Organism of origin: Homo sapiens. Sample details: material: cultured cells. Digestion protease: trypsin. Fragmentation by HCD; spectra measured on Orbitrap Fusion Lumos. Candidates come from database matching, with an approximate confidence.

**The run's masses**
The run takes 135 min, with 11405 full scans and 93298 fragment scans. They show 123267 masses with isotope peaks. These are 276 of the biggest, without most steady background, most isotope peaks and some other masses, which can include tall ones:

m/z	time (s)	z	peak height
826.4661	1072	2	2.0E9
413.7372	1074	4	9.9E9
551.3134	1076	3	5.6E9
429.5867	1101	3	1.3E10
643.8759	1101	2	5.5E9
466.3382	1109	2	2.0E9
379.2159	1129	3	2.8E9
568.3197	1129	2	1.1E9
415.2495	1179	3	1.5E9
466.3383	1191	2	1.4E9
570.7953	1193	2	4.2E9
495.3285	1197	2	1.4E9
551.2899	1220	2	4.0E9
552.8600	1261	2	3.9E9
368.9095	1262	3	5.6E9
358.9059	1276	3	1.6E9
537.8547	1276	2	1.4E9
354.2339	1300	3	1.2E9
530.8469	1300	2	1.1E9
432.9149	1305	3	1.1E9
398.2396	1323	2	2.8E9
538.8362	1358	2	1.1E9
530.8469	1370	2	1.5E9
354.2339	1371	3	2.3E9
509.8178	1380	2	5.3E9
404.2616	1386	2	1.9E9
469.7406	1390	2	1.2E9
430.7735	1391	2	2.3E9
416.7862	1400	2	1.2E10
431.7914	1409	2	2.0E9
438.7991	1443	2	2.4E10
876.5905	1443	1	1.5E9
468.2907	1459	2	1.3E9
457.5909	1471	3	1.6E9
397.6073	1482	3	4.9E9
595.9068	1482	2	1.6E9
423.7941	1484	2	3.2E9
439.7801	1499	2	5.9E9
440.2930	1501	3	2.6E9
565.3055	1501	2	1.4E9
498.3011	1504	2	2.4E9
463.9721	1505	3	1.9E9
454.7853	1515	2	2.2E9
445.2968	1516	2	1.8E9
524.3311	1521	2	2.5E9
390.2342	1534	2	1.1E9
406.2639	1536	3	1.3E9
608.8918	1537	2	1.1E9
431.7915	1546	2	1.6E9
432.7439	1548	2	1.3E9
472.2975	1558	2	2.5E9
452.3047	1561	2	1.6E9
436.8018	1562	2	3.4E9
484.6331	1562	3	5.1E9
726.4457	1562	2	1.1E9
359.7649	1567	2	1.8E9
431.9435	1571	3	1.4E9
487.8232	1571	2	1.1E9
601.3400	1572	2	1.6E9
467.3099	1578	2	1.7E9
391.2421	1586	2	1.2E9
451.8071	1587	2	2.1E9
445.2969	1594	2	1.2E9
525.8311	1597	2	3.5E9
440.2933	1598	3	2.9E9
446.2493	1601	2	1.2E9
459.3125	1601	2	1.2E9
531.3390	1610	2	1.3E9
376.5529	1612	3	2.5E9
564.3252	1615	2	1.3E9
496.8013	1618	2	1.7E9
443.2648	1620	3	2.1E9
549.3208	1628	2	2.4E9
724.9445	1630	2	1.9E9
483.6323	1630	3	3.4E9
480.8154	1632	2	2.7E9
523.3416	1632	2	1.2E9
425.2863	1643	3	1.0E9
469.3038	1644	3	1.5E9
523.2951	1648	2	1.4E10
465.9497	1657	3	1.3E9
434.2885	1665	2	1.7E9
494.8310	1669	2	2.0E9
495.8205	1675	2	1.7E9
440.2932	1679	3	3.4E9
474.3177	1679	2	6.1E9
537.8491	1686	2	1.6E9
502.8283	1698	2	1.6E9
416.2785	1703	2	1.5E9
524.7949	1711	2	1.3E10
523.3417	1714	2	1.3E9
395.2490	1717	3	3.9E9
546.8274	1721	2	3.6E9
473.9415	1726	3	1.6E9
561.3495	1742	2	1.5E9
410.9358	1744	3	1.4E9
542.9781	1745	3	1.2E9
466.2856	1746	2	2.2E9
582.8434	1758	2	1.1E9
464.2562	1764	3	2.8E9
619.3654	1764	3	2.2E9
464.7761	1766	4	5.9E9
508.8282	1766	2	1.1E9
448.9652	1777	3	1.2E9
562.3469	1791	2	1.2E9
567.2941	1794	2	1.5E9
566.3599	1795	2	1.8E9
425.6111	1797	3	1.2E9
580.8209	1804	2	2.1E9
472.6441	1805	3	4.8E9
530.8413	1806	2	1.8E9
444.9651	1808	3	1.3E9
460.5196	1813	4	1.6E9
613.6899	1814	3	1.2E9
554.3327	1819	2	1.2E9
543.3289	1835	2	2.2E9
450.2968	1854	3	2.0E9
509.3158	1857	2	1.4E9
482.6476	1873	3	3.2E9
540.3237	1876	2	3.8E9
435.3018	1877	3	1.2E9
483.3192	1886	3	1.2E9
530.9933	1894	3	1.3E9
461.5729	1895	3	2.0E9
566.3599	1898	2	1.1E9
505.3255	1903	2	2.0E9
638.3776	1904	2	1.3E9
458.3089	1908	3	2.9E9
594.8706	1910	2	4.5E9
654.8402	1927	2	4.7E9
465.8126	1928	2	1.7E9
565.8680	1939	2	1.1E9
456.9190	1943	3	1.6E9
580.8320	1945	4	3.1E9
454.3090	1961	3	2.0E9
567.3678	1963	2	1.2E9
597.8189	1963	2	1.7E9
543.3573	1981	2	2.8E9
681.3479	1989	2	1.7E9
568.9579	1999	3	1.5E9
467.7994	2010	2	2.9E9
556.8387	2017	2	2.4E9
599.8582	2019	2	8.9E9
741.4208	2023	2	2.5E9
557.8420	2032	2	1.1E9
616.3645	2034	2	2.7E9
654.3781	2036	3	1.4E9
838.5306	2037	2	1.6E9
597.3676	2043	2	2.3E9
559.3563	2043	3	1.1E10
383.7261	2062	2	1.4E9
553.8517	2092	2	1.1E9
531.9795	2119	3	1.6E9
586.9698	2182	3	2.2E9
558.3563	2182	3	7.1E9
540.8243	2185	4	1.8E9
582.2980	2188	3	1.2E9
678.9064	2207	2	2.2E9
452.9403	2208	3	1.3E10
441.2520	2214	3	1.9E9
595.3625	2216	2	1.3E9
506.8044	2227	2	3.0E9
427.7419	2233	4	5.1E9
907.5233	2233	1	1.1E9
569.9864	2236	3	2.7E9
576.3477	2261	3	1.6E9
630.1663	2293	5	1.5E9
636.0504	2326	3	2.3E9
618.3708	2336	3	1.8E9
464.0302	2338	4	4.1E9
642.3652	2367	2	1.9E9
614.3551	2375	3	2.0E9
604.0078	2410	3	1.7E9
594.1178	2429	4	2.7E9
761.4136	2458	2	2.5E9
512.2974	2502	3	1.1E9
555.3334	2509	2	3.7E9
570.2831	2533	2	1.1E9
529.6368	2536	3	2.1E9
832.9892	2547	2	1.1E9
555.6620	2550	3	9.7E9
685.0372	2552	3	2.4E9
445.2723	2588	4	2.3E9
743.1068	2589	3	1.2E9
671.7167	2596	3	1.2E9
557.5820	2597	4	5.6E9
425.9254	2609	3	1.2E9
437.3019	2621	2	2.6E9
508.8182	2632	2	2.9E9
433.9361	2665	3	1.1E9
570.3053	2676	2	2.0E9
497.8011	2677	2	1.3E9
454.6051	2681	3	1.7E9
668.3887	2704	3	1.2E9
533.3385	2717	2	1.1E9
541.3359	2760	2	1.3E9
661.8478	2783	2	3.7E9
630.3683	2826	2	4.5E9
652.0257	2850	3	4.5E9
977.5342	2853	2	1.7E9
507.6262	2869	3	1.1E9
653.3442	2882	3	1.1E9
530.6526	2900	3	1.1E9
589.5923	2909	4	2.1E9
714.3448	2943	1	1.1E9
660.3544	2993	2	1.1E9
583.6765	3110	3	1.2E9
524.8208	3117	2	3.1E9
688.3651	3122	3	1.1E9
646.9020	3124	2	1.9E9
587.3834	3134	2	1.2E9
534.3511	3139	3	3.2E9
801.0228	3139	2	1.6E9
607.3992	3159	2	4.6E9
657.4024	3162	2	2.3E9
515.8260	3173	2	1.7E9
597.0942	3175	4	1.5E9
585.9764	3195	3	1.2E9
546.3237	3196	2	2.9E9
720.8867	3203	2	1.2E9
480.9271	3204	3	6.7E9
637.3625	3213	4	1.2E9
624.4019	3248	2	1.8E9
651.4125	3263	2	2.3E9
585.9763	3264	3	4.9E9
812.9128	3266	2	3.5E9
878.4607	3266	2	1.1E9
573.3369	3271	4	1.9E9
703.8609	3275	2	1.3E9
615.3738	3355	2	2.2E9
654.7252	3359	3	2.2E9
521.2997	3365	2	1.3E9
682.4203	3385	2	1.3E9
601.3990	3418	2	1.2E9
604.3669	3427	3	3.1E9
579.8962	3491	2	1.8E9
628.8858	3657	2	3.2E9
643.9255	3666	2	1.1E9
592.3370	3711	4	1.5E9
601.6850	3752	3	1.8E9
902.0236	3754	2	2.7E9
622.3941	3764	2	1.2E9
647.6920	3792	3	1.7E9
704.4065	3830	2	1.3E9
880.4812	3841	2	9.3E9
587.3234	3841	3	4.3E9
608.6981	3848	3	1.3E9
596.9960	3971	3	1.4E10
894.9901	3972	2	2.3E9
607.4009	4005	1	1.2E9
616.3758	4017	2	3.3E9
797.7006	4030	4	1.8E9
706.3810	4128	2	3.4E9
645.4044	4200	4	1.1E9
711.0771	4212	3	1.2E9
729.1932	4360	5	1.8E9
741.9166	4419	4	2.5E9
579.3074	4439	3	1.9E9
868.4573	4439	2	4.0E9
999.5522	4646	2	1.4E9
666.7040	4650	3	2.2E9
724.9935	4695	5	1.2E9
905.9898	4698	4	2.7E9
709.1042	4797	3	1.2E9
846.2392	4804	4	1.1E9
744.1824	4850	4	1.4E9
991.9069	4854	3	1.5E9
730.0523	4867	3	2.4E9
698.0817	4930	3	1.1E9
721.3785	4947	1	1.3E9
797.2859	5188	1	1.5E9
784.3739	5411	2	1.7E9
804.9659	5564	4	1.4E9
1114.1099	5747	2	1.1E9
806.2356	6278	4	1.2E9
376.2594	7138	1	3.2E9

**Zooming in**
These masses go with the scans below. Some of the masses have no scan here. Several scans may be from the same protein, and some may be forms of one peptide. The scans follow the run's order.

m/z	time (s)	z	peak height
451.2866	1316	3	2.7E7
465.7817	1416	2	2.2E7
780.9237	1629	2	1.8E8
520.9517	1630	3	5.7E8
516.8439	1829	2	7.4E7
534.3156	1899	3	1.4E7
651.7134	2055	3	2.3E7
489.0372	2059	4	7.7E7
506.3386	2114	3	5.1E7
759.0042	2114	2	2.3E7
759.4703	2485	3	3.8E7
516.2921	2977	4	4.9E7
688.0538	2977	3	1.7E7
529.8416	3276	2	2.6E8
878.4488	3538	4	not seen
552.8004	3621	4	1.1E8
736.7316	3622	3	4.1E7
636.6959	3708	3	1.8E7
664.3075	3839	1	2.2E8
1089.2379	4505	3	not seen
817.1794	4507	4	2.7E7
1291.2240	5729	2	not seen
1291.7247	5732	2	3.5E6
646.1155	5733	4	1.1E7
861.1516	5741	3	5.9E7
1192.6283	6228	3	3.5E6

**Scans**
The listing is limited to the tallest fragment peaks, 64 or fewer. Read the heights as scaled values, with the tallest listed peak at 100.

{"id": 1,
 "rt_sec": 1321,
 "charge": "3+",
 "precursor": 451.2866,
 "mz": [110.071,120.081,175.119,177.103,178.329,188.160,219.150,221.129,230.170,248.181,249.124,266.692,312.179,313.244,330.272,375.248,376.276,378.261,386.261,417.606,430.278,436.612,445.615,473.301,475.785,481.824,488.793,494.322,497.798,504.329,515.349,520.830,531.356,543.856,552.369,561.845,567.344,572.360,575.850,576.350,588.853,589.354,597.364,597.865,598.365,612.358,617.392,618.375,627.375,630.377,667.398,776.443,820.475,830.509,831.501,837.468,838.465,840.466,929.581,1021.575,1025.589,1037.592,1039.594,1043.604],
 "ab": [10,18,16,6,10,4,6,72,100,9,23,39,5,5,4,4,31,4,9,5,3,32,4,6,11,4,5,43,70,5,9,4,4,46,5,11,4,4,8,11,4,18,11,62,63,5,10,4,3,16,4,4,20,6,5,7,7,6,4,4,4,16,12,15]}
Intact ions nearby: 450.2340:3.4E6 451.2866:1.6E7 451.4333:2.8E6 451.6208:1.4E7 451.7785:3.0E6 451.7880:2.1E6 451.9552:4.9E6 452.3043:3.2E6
Suggested sequence: TFVK(tmt)DRK(tmt), likely
Ions assigned: 120.081 immonium F | 221.129 a2 | 230.170 cleaved tag | 249.124 b2 | 266.692 y2(2+) | 376.276 y1 | 417.606 y6(3+) | 445.615 p-NH3(3+) | 488.793 b6(2+) | 494.322 y4-NH3(2+) | 515.349 y2-NH3 | 543.856 y5-NH3(2+) | 552.369 y5(2+) | 572.360 internal VK(tmt)D | 617.392 y6-NH3(2+) | 630.377 y3-NH3 | 820.475 b5

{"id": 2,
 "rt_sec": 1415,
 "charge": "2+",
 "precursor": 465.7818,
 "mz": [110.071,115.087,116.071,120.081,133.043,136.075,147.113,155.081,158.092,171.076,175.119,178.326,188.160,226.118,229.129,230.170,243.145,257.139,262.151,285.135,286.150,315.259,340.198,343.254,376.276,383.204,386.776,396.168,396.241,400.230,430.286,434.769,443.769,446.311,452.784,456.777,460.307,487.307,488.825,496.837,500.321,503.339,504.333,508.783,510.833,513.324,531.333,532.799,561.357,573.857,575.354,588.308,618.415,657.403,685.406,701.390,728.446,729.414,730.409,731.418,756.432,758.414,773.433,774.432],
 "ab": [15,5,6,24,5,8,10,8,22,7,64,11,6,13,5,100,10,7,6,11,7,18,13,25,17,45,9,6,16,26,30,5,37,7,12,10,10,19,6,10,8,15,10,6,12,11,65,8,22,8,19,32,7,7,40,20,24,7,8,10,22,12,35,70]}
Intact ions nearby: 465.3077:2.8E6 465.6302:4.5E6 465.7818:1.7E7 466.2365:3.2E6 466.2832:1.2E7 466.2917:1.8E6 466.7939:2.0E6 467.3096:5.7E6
Suggested sequence: (tmt)-LSTPGAR, probable
Ions assigned: 158.092 y1-NH3 | 175.119 y1 | 226.118 internal PGA | 229.129 y2-NH3 | 230.170 cleaved tag | 286.150 y3-NH3 | 315.259 a1 | 343.254 b1 | 383.204 y4-NH3 | 400.230 y4 | 430.286 b2 | 456.777 p-H2O(2+) | 503.339 a3 | 513.324 b3-H2O | 531.333 b3 | 588.308 y6 | 685.406 b5

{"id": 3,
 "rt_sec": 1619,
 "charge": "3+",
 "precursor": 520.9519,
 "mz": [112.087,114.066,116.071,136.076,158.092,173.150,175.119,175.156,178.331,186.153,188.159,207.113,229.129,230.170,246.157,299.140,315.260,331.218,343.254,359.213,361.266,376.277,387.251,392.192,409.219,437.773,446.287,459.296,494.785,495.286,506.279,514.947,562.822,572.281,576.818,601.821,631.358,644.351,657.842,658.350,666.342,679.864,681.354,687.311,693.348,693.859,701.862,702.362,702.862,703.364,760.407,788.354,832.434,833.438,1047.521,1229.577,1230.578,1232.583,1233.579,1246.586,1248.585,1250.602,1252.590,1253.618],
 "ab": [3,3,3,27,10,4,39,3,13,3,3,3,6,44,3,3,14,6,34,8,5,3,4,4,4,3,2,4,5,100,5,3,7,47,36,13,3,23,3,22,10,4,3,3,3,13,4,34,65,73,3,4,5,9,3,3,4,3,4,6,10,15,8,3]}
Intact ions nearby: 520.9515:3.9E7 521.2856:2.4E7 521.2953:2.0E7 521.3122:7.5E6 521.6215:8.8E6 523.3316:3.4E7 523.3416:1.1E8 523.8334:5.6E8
Suggested sequence: (tmt)-EGK(tmt)TDYYAR, confident
Ions assigned: 112.087 immonium R-NH3 | 136.076 immonium Y | 158.092 y1-NH3 | 175.119 y1 | 229.129 y2-NH3 | 230.170 cleaved tag | 246.157 y2 | 331.218 a1 | 359.213 b1 | 387.251 b3(2+) | 392.192 y3-NH3 | 409.219 y3 | 437.773 b4(2+) | 495.286 b5(2+) | 514.947 p-H2O(3+) | 572.281 y4 | 576.818 b6(2+) | 601.821 y8(2+) | 631.358 internal GK(tmt)TD | 658.350 b7(2+) | 687.311 y5 | 788.354 y6

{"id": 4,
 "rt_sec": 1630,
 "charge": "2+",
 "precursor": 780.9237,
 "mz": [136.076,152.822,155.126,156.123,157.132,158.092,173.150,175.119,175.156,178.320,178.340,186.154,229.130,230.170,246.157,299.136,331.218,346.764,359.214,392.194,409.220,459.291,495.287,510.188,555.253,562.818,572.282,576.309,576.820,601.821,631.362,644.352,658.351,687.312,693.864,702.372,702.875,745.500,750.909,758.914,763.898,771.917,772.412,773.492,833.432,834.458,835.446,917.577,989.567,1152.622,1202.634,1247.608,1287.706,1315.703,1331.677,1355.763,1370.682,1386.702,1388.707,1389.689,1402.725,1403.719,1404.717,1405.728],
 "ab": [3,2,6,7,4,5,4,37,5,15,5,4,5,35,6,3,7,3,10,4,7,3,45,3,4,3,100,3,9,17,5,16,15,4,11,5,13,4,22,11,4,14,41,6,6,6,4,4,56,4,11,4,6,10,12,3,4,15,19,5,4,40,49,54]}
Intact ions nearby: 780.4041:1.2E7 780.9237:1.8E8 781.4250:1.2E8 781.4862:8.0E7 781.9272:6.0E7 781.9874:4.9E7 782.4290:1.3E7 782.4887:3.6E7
The same neutral mass as scan 3, at another charge and at about the same time. The peaks in common include scan 3's b6(2+), b7(2+), y1, y2, y3, y4, y5 and y8(2+).
Suggested sequence: (tmt)-EGK(tmt)TDYYAR, confident
Ions assigned: 136.076 immonium Y | 158.092 y1-NH3 | 175.119 y1 | 229.130 y2-NH3 | 230.170 cleaved tag | 246.157 y2 | 331.218 a1 | 359.214 b1 | 392.194 y3-NH3 | 409.220 y3 | 495.287 b5(2+) | 555.253 y4-NH3 | 572.282 y4 | 576.820 b6(2+) | 601.821 y8(2+) | 631.362 internal GK(tmt)TD | 658.351 b7(2+) | 687.312 y5 | 693.864 b8(2+) | 745.500 a3 | 771.917 p-H2O(2+) | 772.412 p-NH3(2+) | 773.492 b3 | 989.567 b5 | 1152.622 b6 | 1202.634 y8 | 1287.706 a7 | 1315.703 b7

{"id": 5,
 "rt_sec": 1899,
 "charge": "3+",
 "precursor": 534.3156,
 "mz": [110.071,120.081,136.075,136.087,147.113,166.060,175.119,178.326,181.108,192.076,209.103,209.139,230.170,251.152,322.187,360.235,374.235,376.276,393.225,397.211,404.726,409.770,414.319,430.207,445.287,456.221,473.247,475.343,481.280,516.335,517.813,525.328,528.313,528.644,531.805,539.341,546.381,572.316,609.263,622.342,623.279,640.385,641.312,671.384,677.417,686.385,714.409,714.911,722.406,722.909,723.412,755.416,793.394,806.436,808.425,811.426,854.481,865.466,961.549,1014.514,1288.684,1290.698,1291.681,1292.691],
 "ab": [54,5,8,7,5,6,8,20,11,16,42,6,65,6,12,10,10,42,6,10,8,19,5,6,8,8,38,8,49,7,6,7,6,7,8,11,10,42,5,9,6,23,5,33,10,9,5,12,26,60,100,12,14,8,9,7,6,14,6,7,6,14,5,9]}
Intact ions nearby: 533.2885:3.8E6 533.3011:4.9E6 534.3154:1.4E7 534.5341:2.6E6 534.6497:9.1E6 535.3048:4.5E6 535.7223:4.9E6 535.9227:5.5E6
Suggested sequence: (tmt)-K(tmt)C(cam)VDTYK(tmt), confident
Ions assigned: 136.075 immonium Y | 230.170 cleaved tag | 374.235 b2(2+) | 376.276 y1 | 481.280 b4(2+) | 528.313 p-H2O(3+) | 528.644 p-NH3(3+) | 531.805 b5(2+) | 539.341 y2 | 640.385 y3 | 755.416 y4 | 854.481 y5 | 961.549 b4 | 1014.514 y6

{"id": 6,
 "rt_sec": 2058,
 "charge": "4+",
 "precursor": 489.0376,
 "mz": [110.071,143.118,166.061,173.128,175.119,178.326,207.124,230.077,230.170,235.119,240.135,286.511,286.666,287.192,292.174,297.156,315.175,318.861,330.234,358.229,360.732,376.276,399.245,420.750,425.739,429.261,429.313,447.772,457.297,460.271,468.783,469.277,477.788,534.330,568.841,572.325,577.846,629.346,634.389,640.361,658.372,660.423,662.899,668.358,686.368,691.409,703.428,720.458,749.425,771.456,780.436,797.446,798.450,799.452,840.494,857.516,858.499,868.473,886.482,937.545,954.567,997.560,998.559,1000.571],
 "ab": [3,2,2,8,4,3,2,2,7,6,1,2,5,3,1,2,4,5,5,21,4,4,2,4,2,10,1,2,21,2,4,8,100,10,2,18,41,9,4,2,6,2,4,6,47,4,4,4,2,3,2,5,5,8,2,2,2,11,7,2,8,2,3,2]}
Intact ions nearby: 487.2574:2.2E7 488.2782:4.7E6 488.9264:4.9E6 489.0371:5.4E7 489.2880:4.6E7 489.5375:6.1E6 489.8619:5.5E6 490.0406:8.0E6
Suggested sequence: (tmt)-GAVDGGLSIPHSTK(tmt)R, confident
Ions assigned: 110.071 immonium H | 175.119 y1 | 207.124 internal PH-CO | 230.077 internal DGG | 230.170 cleaved tag | 235.119 internal PH | 286.511 y5(3+) | 287.192 b1 | 318.861 y6(3+) | 330.234 a2 | 358.229 b2 | 360.732 y4(2+) | 420.750 y5-NH3(2+) | 429.261 y5(2+) | 457.297 b3 | 468.783 y6-H2O(2+) | 469.277 y6-NH3(2+) | 477.788 y6(2+) | 534.330 y7(2+) | 568.841 y8-H2O(2+) | 572.325 b4 | 577.846 y8(2+) | 629.346 b5 | 634.389 y9(2+) | 658.372 a6 | 662.899 y10(2+) | 668.358 b6-H2O | 686.368 b6 | 691.409 y11(2+) | 703.428 y4-NH3 | 720.458 y4 | 771.456 a7 | 798.450 y13(2+) | 799.452 b7 | 840.494 y5-NH3 | 857.516 y5 | 868.473 b8-H2O | 886.482 b8 | 937.545 y6-NH3 | 954.567 y6

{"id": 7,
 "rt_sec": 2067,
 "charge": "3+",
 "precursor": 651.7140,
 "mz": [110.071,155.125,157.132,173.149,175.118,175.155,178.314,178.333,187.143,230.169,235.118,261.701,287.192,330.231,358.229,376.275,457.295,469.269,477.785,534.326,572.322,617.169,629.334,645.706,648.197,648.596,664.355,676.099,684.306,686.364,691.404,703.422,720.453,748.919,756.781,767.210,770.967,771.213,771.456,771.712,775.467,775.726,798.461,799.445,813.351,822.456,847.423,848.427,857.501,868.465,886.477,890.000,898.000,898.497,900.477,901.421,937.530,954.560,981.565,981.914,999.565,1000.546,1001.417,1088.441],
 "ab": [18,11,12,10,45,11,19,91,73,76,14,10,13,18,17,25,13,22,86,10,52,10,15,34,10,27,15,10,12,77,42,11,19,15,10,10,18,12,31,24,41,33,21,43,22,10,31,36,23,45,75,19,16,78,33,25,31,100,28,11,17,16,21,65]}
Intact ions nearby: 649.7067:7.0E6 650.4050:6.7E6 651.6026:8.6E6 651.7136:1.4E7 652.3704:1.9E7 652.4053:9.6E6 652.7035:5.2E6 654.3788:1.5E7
The same neutral mass as scan 6, at another charge and at about the same time. Recurring here: scan 6's y1, y4, y5, y6, y6(2+), y7(2+), y11(2+) and y13(2+).
Suggested sequence: (tmt)-GAVDGGLSIPHSTK(tmt)R, confident
Ions assigned: 110.071 immonium H | 175.118 y1 | 230.169 cleaved tag | 235.118 internal PH | 287.192 b1 | 330.231 a2 | 358.229 b2 | 457.295 b3 | 469.269 y6-NH3(2+) | 477.785 y6(2+) | 534.326 y7(2+) | 572.322 b4 | 629.334 b5 | 645.706 p-H2O(3+) | 686.364 b6 | 691.404 y11(2+) | 703.422 y4-NH3 | 720.453 y4 | 748.919 y12(2+) | 771.456 a7 | 798.461 y13(2+) | 799.445 b7 | 857.501 y5 | 868.465 b8-H2O | 886.477 b8 | 890.000 b14(2+) | 937.530 y6-NH3 | 954.560 y6 | 981.565 b9-H2O | 999.565 b9

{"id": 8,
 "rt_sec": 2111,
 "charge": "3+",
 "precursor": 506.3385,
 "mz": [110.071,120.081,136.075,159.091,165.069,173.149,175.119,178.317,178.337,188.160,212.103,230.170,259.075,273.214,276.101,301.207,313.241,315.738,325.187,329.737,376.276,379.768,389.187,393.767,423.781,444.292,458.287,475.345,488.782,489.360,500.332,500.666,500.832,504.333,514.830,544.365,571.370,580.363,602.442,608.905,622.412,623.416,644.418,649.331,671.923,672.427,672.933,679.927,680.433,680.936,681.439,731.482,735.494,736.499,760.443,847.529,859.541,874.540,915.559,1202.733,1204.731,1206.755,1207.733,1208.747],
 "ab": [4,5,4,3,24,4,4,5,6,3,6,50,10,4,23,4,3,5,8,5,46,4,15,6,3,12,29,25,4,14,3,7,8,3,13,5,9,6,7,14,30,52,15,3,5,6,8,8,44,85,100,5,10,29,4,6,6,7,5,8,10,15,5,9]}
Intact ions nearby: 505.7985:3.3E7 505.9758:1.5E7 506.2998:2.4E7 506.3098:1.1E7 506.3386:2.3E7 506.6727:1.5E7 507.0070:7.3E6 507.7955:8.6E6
Suggested sequence: (tmt)-AK(tmt)QEILK(tmt), confident
Ions assigned: 230.170 cleaved tag | 273.214 a1 | 301.207 b1 | 329.737 b2(2+) | 376.276 y1 | 393.767 b3(2+) | 458.287 b4(2+) | 489.360 y2 | 500.332 p-H2O(3+) | 500.666 p-NH3(3+) | 514.830 b5(2+) | 571.370 b6(2+) | 602.442 y3 | 608.905 y6(2+) | 731.482 y4 | 859.541 y5 | 915.559 b4

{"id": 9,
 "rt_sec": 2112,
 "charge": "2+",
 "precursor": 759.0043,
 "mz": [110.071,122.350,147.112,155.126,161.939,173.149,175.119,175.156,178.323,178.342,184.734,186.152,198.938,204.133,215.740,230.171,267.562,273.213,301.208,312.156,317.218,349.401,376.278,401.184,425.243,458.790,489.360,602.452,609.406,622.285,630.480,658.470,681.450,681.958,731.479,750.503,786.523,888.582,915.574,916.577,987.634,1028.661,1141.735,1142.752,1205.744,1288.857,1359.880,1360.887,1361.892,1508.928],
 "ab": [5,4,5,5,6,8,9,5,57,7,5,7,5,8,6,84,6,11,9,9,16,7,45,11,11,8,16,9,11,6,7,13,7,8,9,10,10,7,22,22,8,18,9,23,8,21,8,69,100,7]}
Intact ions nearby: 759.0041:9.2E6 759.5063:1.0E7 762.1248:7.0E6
The same neutral mass as scan 8, at another charge and at about the same time. The peaks in common include scan 8's b1, b4, y1, y2, y3 and y4.
Suggested sequence: (tmt)-AK(tmt)QEILK(tmt), confident
Ions assigned: 230.171 cleaved tag | 273.213 a1 | 301.208 b1 | 376.278 y1 | 489.360 y2 | 602.452 y3 | 630.480 a2 | 658.470 b2 | 731.479 y4 | 750.503 p-NH3(2+) | 786.523 b3 | 915.574 b4 | 916.577 b4 isotope | 1028.661 b5 | 1141.735 b6

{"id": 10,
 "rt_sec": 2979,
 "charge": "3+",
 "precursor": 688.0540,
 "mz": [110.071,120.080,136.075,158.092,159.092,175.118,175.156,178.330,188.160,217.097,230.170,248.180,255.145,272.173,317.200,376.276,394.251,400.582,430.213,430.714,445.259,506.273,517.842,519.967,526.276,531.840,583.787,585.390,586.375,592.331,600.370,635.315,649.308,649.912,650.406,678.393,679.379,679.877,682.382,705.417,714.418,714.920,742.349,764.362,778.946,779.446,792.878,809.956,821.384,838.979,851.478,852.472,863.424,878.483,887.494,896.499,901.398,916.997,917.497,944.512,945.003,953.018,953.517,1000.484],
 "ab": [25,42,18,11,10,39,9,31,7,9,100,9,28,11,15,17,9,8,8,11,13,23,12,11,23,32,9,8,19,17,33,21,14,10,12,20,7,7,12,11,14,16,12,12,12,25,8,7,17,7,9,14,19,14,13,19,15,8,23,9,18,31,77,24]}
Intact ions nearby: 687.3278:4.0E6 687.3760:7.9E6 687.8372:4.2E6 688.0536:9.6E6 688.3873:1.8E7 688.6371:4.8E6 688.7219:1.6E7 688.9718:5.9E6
Suggested sequence: (tmt)-SQFLK(tmt)HVEEFSPR, confident
Ions assigned: 110.071 immonium H | 120.080 immonium F | 158.092 y1-NH3 | 175.118 y1 | 230.170 cleaved tag | 255.145 y2-NH3 | 272.173 y2 | 317.200 b1 | 445.259 b2 | 506.273 y4 | 531.840 b5(2+) | 592.331 b3 | 600.370 b6(2+) | 635.315 y5 | 649.912 b7(2+) | 679.379 y9(2+) | 679.877 y9(2+) isotope | 682.382 p-NH3(3+) | 705.417 b4 | 714.418 b8(2+) | 714.920 b8(2+) isotope | 764.362 y6 | 778.946 b9(2+) | 852.472 b10(2+) | 863.424 y7 | 887.494 b11-NH3(2+) | 944.512 b12(2+) | 1000.484 y8

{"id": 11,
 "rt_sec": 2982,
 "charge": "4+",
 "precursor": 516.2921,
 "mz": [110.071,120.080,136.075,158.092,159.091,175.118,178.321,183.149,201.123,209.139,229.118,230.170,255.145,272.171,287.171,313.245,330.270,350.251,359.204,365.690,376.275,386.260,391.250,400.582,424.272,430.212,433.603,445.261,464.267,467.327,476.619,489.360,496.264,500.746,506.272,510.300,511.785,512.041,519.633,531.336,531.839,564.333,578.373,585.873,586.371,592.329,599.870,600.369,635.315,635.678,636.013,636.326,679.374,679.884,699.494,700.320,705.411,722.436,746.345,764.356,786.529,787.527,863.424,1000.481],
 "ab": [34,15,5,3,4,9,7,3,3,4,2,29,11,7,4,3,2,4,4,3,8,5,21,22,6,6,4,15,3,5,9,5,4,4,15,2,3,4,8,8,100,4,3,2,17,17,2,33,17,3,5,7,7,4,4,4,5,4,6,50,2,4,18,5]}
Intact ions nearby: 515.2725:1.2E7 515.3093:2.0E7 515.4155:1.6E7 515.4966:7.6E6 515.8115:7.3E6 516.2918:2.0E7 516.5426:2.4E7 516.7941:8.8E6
The same neutral mass as scan 10, in a different charge state and at about the same time. Recurring here: scan 10's y1, y2, y4, y5, y6, y7, y8 and y9(2+).
Suggested sequence: (tmt)-SQFLK(tmt)HVEEFSPR, confident
Ions assigned: 110.071 immonium H | 120.080 immonium F | 158.092 y1-NH3 | 175.118 y1 | 201.123 internal VE-CO | 229.118 internal VE | 230.170 cleaved tag | 255.145 y2-NH3 | 272.171 y2 | 359.204 y3 | 400.582 b6(3+) | 433.603 b7(3+) | 445.261 b2 | 476.619 b8(3+) | 500.746 y8(2+) | 506.272 y4 | 511.785 p-H2O(4+) | 512.041 p-NH3(4+) | 519.633 b9(3+) | 531.839 b5(2+) | 564.333 a3 | 592.329 b3 | 600.369 b6(2+) | 635.315 y5 | 679.374 y9(2+) | 705.411 b4 | 746.345 y6-H2O | 764.356 y6 | 863.424 y7 | 1000.481 y8

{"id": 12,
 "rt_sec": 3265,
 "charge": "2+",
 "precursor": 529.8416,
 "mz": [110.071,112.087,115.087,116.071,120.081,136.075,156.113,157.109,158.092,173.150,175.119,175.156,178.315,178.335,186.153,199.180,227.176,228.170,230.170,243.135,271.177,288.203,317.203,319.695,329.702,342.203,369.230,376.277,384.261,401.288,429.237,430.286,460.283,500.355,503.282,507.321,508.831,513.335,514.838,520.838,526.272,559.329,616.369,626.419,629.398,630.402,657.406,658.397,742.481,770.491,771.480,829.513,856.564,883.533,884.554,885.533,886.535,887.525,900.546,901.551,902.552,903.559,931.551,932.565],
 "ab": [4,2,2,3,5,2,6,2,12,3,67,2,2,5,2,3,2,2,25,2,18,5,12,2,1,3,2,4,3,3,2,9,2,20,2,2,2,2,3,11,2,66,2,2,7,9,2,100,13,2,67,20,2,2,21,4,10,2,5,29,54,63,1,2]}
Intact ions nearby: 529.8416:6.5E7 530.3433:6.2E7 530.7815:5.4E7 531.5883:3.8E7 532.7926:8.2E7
Suggested sequence: (tmt)-SLEVILR, confident
Ions assigned: 112.087 immonium R-NH3 | 157.109 y1-H2O | 158.092 y1-NH3 | 175.119 y1 | 199.180 internal IL-CO | 227.176 internal IL | 230.170 cleaved tag | 243.135 internal LE | 271.177 y2-NH3 | 288.203 y2 | 317.203 b1 | 342.203 internal LEV | 384.261 y3-NH3 | 401.288 y3 | 430.286 b2 | 500.355 y4 | 520.838 p-H2O(2+) | 559.329 b3 | 629.398 y5 | 630.402 a4 | 658.397 b4 | 742.481 y6 | 771.480 b5

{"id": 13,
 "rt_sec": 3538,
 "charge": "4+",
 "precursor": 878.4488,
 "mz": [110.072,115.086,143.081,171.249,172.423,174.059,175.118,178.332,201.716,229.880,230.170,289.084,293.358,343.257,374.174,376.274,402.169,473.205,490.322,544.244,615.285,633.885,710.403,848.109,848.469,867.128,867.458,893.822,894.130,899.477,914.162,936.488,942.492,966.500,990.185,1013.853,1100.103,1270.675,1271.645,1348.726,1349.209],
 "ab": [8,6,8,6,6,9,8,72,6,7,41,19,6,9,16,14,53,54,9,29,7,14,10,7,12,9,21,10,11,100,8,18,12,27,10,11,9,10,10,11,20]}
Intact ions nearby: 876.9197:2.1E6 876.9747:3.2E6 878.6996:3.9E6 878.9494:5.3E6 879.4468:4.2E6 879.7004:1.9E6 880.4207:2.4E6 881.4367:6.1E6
Suggested sequence: (ac)-MDLAAAAEPGAGSQHLEVRDEVAEK(tmt)C(cam)QK(tmt), probable
Ions assigned: 110.072 immonium H | 115.086 internal AA-CO | 143.081 internal AA | 174.059 b1 | 230.170 cleaved tag | 289.084 b2 | 374.174 a3 | 376.274 y1 | 402.169 b3 | 473.205 b4 | 544.244 b5 | 615.285 b6 | 848.109 y18(3+) | 867.128 y19(3+) | 867.458 y19(3+) isotope | 899.477 y20(3+) | 942.492 y21(3+) | 1100.103 y14(2+) | 1348.726 y20(2+)

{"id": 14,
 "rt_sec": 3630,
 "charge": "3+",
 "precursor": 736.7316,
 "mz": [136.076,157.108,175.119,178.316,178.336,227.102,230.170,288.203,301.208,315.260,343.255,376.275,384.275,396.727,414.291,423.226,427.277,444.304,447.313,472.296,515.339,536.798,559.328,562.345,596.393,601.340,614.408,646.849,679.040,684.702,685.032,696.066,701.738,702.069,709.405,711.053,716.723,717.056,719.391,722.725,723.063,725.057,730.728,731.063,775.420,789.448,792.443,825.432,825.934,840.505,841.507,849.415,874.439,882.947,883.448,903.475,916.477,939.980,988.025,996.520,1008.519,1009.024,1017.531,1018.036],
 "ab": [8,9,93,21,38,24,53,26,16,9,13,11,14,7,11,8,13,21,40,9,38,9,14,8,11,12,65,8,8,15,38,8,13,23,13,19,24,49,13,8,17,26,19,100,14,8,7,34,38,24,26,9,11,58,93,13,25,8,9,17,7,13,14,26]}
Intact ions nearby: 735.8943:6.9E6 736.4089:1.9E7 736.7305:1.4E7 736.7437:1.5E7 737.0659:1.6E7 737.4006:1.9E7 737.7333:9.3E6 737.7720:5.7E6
Suggested sequence: (tmt)-IEESIDRVYSLDDIRR, confident
Ions assigned: 136.076 immonium Y | 157.108 y1-H2O | 175.119 y1 | 230.170 cleaved tag | 315.260 a1 | 343.255 b1 | 427.277 y3-NH3 | 444.304 y3 | 472.296 b2 | 536.798 b7(2+) | 559.328 y4 | 601.340 b3 | 646.849 y10(2+) | 730.728 p-H2O(3+) | 731.063 p-NH3(3+) | 825.432 b12(2+) | 825.934 b12(2+) isotope | 874.439 b13-NH3(2+) | 882.947 b13(2+) | 883.448 b13(2+) isotope | 916.477 b6 | 1008.519 b15-H2O(2+) | 1009.024 b15-NH3(2+) | 1017.531 b15(2+) | 1018.036 b15(2+) isotope

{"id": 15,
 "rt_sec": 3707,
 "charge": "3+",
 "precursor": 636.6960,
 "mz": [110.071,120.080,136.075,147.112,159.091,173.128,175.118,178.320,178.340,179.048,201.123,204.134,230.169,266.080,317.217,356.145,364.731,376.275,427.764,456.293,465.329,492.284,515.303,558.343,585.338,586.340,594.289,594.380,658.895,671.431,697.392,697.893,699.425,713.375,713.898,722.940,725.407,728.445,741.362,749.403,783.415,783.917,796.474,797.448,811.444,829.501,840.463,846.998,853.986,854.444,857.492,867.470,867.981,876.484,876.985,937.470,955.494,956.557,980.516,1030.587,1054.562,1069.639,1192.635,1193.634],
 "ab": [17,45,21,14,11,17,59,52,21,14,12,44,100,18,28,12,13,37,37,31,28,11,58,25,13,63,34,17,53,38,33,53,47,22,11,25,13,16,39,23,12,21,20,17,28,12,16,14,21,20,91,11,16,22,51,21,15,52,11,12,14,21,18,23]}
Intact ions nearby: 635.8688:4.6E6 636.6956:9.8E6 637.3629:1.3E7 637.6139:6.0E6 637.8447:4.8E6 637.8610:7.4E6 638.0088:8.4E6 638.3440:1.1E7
Suggested sequence: (tmt)-LGDALPEEIREPALR, confident
Ions assigned: 175.118 y1 | 230.169 cleaved tag | 356.145 internal PEE | 427.764 y7(2+) | 456.293 y4 | 492.284 y8(2+) | 515.303 b3 | 558.343 a4 | 585.338 y5 | 586.340 b4 | 671.431 a5 | 697.392 y12(2+) | 697.893 y12(2+) isotope | 699.425 b5 | 783.415 y14(2+) | 783.917 y14(2+) isotope | 796.474 b6 | 1054.562 b8 | 1192.635 y10-NH3 | 1193.634 y10-NH3 isotope

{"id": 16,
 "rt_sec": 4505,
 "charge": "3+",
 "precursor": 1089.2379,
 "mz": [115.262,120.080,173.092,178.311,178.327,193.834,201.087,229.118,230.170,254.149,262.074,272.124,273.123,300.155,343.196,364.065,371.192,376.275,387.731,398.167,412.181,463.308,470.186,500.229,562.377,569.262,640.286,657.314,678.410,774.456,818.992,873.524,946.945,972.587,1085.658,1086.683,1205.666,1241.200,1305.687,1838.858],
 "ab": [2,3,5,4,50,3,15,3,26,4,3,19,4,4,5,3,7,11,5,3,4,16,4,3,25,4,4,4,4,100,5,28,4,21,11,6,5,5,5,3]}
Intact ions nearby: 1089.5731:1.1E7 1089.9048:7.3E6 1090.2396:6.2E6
Suggested sequence: AEAVESAQAGDK(tmt)C(cam)DFTGTLIVVPDVSK(tmt), probable
Ions assigned: 120.080 immonium F | 173.092 a2 | 201.087 b2 | 229.118 internal VE | 230.170 cleaved tag | 272.124 b3 | 300.155 internal EAV | 343.196 a4 | 371.192 b4 | 376.275 y1 | 387.731 y5(2+) | 463.308 y2 | 500.229 b5 | 562.377 y3 | 640.286 b7-H2O | 774.456 y5 | 873.524 y6 | 972.587 y7

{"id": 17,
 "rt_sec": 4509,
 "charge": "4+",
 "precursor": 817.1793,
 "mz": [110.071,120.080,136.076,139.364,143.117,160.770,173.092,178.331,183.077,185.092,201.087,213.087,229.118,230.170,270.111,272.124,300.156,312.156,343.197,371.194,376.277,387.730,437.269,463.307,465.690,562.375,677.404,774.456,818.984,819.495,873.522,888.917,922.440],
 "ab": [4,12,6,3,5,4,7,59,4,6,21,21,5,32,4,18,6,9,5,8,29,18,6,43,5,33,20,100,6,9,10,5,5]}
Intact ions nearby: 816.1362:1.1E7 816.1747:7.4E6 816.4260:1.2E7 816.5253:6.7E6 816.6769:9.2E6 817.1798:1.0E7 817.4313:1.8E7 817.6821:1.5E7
The same neutral mass as scan 16, at another charge and at about the same time. The peaks in common include that scan's b3, b4, y1, y2, y3, y5, y5(2+) and y6.
Suggested sequence: AEAVESAQAGDK(tmt)C(cam)DFTGTLIVVPDVSK(tmt), probable
Ions assigned: 120.080 immonium F | 173.092 a2 | 183.077 b2-H2O | 185.092 internal PD-CO | 201.087 b2 | 213.087 internal PD | 229.118 internal VE | 230.170 cleaved tag | 272.124 b3 | 300.156 internal EAV | 312.156 internal VPD | 343.197 a4 | 371.194 b4 | 376.277 y1 | 387.730 y5(2+) | 437.269 y6(2+) | 463.307 y2 | 562.375 y3 | 677.404 y4 | 774.456 y5 | 873.522 y6

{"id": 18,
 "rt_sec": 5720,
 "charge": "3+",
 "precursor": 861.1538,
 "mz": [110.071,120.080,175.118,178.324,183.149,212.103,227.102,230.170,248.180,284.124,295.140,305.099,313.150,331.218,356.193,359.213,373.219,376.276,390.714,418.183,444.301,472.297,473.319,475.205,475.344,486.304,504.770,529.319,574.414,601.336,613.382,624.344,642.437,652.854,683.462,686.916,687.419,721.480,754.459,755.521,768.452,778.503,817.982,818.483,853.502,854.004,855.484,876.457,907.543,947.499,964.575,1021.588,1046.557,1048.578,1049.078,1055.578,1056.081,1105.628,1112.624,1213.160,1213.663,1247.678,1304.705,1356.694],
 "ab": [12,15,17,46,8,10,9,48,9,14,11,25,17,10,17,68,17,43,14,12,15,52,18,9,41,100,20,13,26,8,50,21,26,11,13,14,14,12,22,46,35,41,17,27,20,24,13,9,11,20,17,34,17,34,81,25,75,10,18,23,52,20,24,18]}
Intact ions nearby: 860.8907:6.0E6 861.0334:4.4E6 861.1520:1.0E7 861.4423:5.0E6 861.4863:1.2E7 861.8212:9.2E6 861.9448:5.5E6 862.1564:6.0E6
Suggested sequence: (tmt)-EIPLAK(tmt)DFYVAFQDLPTR, confident
Ions assigned: 120.080 immonium F | 175.118 y1 | 230.170 cleaved tag | 331.218 a1 | 356.193 y3-NH3 | 359.213 b1 | 373.219 y3 | 444.301 a2 | 472.297 b2 | 486.304 y4 | 601.336 y5 | 613.382 b7(2+) | 686.916 b8(2+) | 687.419 b8(2+) isotope | 768.452 b9(2+) | 817.982 b10(2+) | 818.483 b10(2+) isotope | 853.502 b11(2+) | 854.004 b11(2+) isotope | 855.484 p-NH3(3+) | 876.457 y7 | 947.499 y8 | 1046.557 y9 | 1048.578 b14(2+) | 1049.078 b14(2+) isotope | 1055.578 y16(2+) | 1356.694 y11

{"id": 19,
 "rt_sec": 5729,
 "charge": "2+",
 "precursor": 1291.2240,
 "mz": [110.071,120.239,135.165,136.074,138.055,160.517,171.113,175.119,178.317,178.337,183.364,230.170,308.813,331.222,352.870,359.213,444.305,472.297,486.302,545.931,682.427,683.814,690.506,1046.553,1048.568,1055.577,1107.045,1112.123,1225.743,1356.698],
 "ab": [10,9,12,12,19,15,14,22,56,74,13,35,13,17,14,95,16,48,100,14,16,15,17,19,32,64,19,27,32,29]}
The same neutral mass as scan 18, in a different charge state and at about the same time. Shared peaks include scan 18's b1, b2, b14(2+), y1, y4, y9, y11 and y16(2+).
Suggested sequence: (tmt)-EIPLAK(tmt)DFYVAFQDLPTR, probable
Ions assigned: 136.074 immonium Y | 171.113 internal VA | 175.119 y1 | 230.170 cleaved tag | 331.222 a1 | 359.213 b1 | 444.305 a2 | 472.297 b2 | 486.302 y4 | 682.427 b4 | 1046.553 y9 | 1048.568 b14(2+) | 1055.577 y16(2+) | 1112.123 y17(2+) | 1225.743 b7 | 1356.698 y11

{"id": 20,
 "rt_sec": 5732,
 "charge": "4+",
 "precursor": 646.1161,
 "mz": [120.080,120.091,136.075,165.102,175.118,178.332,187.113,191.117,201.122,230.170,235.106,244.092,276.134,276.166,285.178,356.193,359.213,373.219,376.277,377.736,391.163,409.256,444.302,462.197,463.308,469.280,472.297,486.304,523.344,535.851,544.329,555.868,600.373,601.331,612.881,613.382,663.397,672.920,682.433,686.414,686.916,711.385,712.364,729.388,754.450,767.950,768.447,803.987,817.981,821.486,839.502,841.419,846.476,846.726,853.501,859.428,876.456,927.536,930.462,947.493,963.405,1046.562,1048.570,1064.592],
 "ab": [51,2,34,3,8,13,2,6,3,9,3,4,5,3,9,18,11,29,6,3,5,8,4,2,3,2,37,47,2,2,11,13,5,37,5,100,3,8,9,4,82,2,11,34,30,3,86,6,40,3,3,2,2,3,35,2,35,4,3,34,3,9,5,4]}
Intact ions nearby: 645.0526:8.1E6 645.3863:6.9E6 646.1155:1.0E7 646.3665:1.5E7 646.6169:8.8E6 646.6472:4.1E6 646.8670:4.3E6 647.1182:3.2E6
The same neutral mass as scan 19, at another charge and at about the same time. Recurring here: scan 19's b1, b2, b4, b14(2+), y1, y4 and y9.
Suggested sequence: (tmt)-EIPLAK(tmt)DFYVAFQDLPTR, confident
Ions assigned: 120.080 immonium F | 136.075 immonium Y | 175.118 y1 | 187.113 y3(2+) | 230.170 cleaved tag | 244.092 internal QD | 276.134 internal FQ | 276.166 y2 | 356.193 y3-NH3 | 359.213 b1 | 373.219 y3 | 391.163 internal FQD | 444.302 a2 | 462.197 internal AFQD | 469.280 y4-NH3 | 472.297 b2 | 486.304 y4 | 544.329 internal AK(tmt)D | 555.868 b6(2+) | 601.331 y5 | 613.382 b7(2+) | 682.433 b4 | 686.916 b8(2+) | 711.385 y6-H2O | 712.364 y6-NH3 | 729.388 y6 | 768.447 b9(2+) | 817.981 b10(2+) | 853.501 b11(2+) | 859.428 y7-NH3 | 876.456 y7 | 930.462 y8-NH3 | 947.493 y8 | 1046.562 y9 | 1048.570 b14(2+)

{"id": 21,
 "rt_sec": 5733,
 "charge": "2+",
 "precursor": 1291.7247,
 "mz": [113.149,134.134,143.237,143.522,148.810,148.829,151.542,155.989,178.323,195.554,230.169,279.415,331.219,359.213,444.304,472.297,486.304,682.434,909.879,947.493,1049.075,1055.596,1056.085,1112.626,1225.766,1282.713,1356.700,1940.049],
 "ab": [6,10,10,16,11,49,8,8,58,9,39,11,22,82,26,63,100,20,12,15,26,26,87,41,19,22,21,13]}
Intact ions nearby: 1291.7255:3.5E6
Suggested sequence: (tmt)-EIPLAK(tmt)DFYVAFQDLPTR picked at isotope +1, probable
Ions assigned: 230.169 cleaved tag | 331.219 a1 | 359.213 b1 | 444.304 a2 | 472.297 b2 | 486.304 y4 | 682.434 b4 | 947.493 y8 | 1225.766 b7 | 1282.713 p-NH3(2+) | 1356.700 y11

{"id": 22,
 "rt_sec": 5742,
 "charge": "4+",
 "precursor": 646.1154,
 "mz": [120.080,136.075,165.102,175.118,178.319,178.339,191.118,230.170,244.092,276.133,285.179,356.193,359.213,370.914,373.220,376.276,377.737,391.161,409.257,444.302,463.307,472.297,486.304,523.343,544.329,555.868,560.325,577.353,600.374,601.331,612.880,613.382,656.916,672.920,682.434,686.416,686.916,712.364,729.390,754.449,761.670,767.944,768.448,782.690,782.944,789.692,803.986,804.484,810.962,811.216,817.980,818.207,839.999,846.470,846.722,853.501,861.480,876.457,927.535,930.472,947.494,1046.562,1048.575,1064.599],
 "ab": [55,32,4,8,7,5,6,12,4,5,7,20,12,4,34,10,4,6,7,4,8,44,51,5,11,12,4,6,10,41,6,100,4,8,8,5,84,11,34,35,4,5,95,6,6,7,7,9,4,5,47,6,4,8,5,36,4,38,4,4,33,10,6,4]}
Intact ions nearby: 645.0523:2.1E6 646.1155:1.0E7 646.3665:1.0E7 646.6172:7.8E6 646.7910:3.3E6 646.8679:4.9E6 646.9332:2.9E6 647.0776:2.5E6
Same neutral mass as scan 19, at another charge and at about the same time. Recurring here: scan 19's b1, b2, b4, b14(2+), y1, y4 and y9.
Suggested sequence: (tmt)-EIPLAK(tmt)DFYVAFQDLPTR, confident
Ions assigned: 120.080 immonium F | 136.075 immonium Y | 175.118 y1 | 230.170 cleaved tag | 244.092 internal QD | 276.133 internal FQ | 356.193 y3-NH3 | 359.213 b1 | 373.220 y3 | 391.161 internal FQD | 444.302 a2 | 472.297 b2 | 486.304 y4 | 544.329 internal AK(tmt)D | 555.868 b6(2+) | 601.331 y5 | 613.382 b7(2+) | 682.434 b4 | 686.916 b8(2+) | 712.364 y6-NH3 | 729.390 y6 | 768.448 b9(2+) | 817.980 b10(2+) | 853.501 b11(2+) | 876.457 y7 | 930.472 y8-NH3 | 947.494 y8 | 1046.562 y9 | 1048.575 b14(2+)

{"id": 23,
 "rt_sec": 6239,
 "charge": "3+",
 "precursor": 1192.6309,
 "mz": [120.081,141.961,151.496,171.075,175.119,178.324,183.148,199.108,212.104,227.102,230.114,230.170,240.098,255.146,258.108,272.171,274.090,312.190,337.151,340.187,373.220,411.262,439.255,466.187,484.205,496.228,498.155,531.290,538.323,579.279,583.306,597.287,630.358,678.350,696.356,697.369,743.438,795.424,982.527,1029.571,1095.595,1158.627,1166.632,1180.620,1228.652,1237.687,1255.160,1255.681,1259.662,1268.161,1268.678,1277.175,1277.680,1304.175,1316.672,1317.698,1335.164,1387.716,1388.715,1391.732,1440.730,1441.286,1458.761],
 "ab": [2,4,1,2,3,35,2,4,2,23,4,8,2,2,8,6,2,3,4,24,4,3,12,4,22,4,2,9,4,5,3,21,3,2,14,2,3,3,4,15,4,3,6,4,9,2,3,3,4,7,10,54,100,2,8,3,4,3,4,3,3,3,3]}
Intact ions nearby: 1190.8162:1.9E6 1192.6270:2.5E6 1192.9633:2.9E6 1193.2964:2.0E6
Suggested sequence: (ac)-AGSPELVVLDPPWDK(tmt)ELAAGTESQALVSATPR, confident
Ions assigned: 171.075 b2 | 175.119 y1 | 199.108 internal TP | 227.102 internal PE | 230.114 a3 | 230.170 cleaved tag | 240.098 b3-H2O | 255.146 y2-NH3 | 258.108 b3 | 272.171 y2 | 337.151 b4-H2O | 340.187 internal PEL | 373.220 y3 | 439.255 internal PELV | 466.187 b5-H2O | 484.205 b5 | 531.290 y5 | 538.323 internal PELVV | 579.279 b6-H2O | 597.287 b6 | 630.358 y6 | 678.350 b7-H2O | 696.356 b7 | 743.438 y7 | 795.424 b8 | 1029.571 y10 | 1158.627 y11 | 1228.652 y21(2+) | 1259.662 y12 | 1268.161 y22-H2O(2+) | 1268.678 y22-NH3(2+) | 1277.175 y22(2+) | 1277.680 y22(2+) isotope | 1316.672 y13 | 1317.698 b23(2+) | 1387.716 y14 | 1388.715 y14 isotope | 1440.730 y15-H2O | 1458.761 y15

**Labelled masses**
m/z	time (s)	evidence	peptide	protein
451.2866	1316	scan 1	TFVK(tmt)DRK(tmt) (uncertain)	MCM6, if the peptide is right
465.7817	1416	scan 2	(tmt)-LSTPGAR	MCM6
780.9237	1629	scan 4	(tmt)-EGK(tmt)TDYYAR	RPL5
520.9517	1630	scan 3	(tmt)-EGK(tmt)TDYYAR	RPL5
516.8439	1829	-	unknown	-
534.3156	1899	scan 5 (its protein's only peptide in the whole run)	(tmt)-K(tmt)C(cam)VDTYK(tmt)	MRTO4 (rests on one peptide)
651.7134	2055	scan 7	(tmt)-GAVDGGLSIPHSTK(tmt)R	RPL5
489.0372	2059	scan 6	(tmt)-GAVDGGLSIPHSTK(tmt)R	RPL5
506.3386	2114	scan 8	(tmt)-AK(tmt)QEILK(tmt)	NSL1
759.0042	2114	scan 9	(tmt)-AK(tmt)QEILK(tmt)	NSL1
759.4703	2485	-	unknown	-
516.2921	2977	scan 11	(tmt)-SQFLK(tmt)HVEEFSPR	MCM6
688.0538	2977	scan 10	(tmt)-SQFLK(tmt)HVEEFSPR	MCM6
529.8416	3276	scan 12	(tmt)-SLEVILR	MCM6
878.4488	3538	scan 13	(ac)-MDLAAAAEPGAGSQHLEVRDEVAEK(tmt)C(cam)QK(tmt)	MCM6
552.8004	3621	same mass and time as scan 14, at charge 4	(tmt)-IEESIDRVYSLDDIRR	MCM6
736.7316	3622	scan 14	(tmt)-IEESIDRVYSLDDIRR	MCM6
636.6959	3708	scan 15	(tmt)-LGDALPEEIREPALR	NSL1
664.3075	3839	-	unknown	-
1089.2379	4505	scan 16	AEAVESAQAGDK(tmt)C(cam)DFTGTLIVVPDVSK(tmt)	MCM6
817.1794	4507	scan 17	AEAVESAQAGDK(tmt)C(cam)DFTGTLIVVPDVSK(tmt)	MCM6
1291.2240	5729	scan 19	(tmt)-EIPLAK(tmt)DFYVAFQDLPTR	MCM6
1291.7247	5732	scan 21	(tmt)-EIPLAK(tmt)DFYVAFQDLPTR picked at isotope +1	MCM6
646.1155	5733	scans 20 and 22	(tmt)-EIPLAK(tmt)DFYVAFQDLPTR	MCM6
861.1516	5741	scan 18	(tmt)-EIPLAK(tmt)DFYVAFQDLPTR	MCM6
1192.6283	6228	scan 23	(ac)-AGSPELVVLDPPWDK(tmt)ELAAGTESQALVSATPR	NSL1

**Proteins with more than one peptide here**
- Scans 2, 10, 11, 12, 13, 14, 16, 17, 18, 19, 20, 21 and 22: 7 peptides of DNA replication licensing factor MCM6 (MCM6, Q14566). These scans cover residues 1-28, 103-120, 223-263, 403-415 and 559-574 of its 821 residues. Scan 1 may belong here too.
- Scans 3, 4, 6 and 7: 2 peptides of Large ribosomal subunit protein uL18 (RPL5, P46777). These scans cover residues 25-33 and 165-179 of its 297 residues.
- Scans 8, 9, 15 and 23: 3 peptides of Kinetochore-associated protein NSL1 homolog (NSL1, Q96IY1). These scans cover residues 2-33, 60-74 and 143-149 of its 281 residues.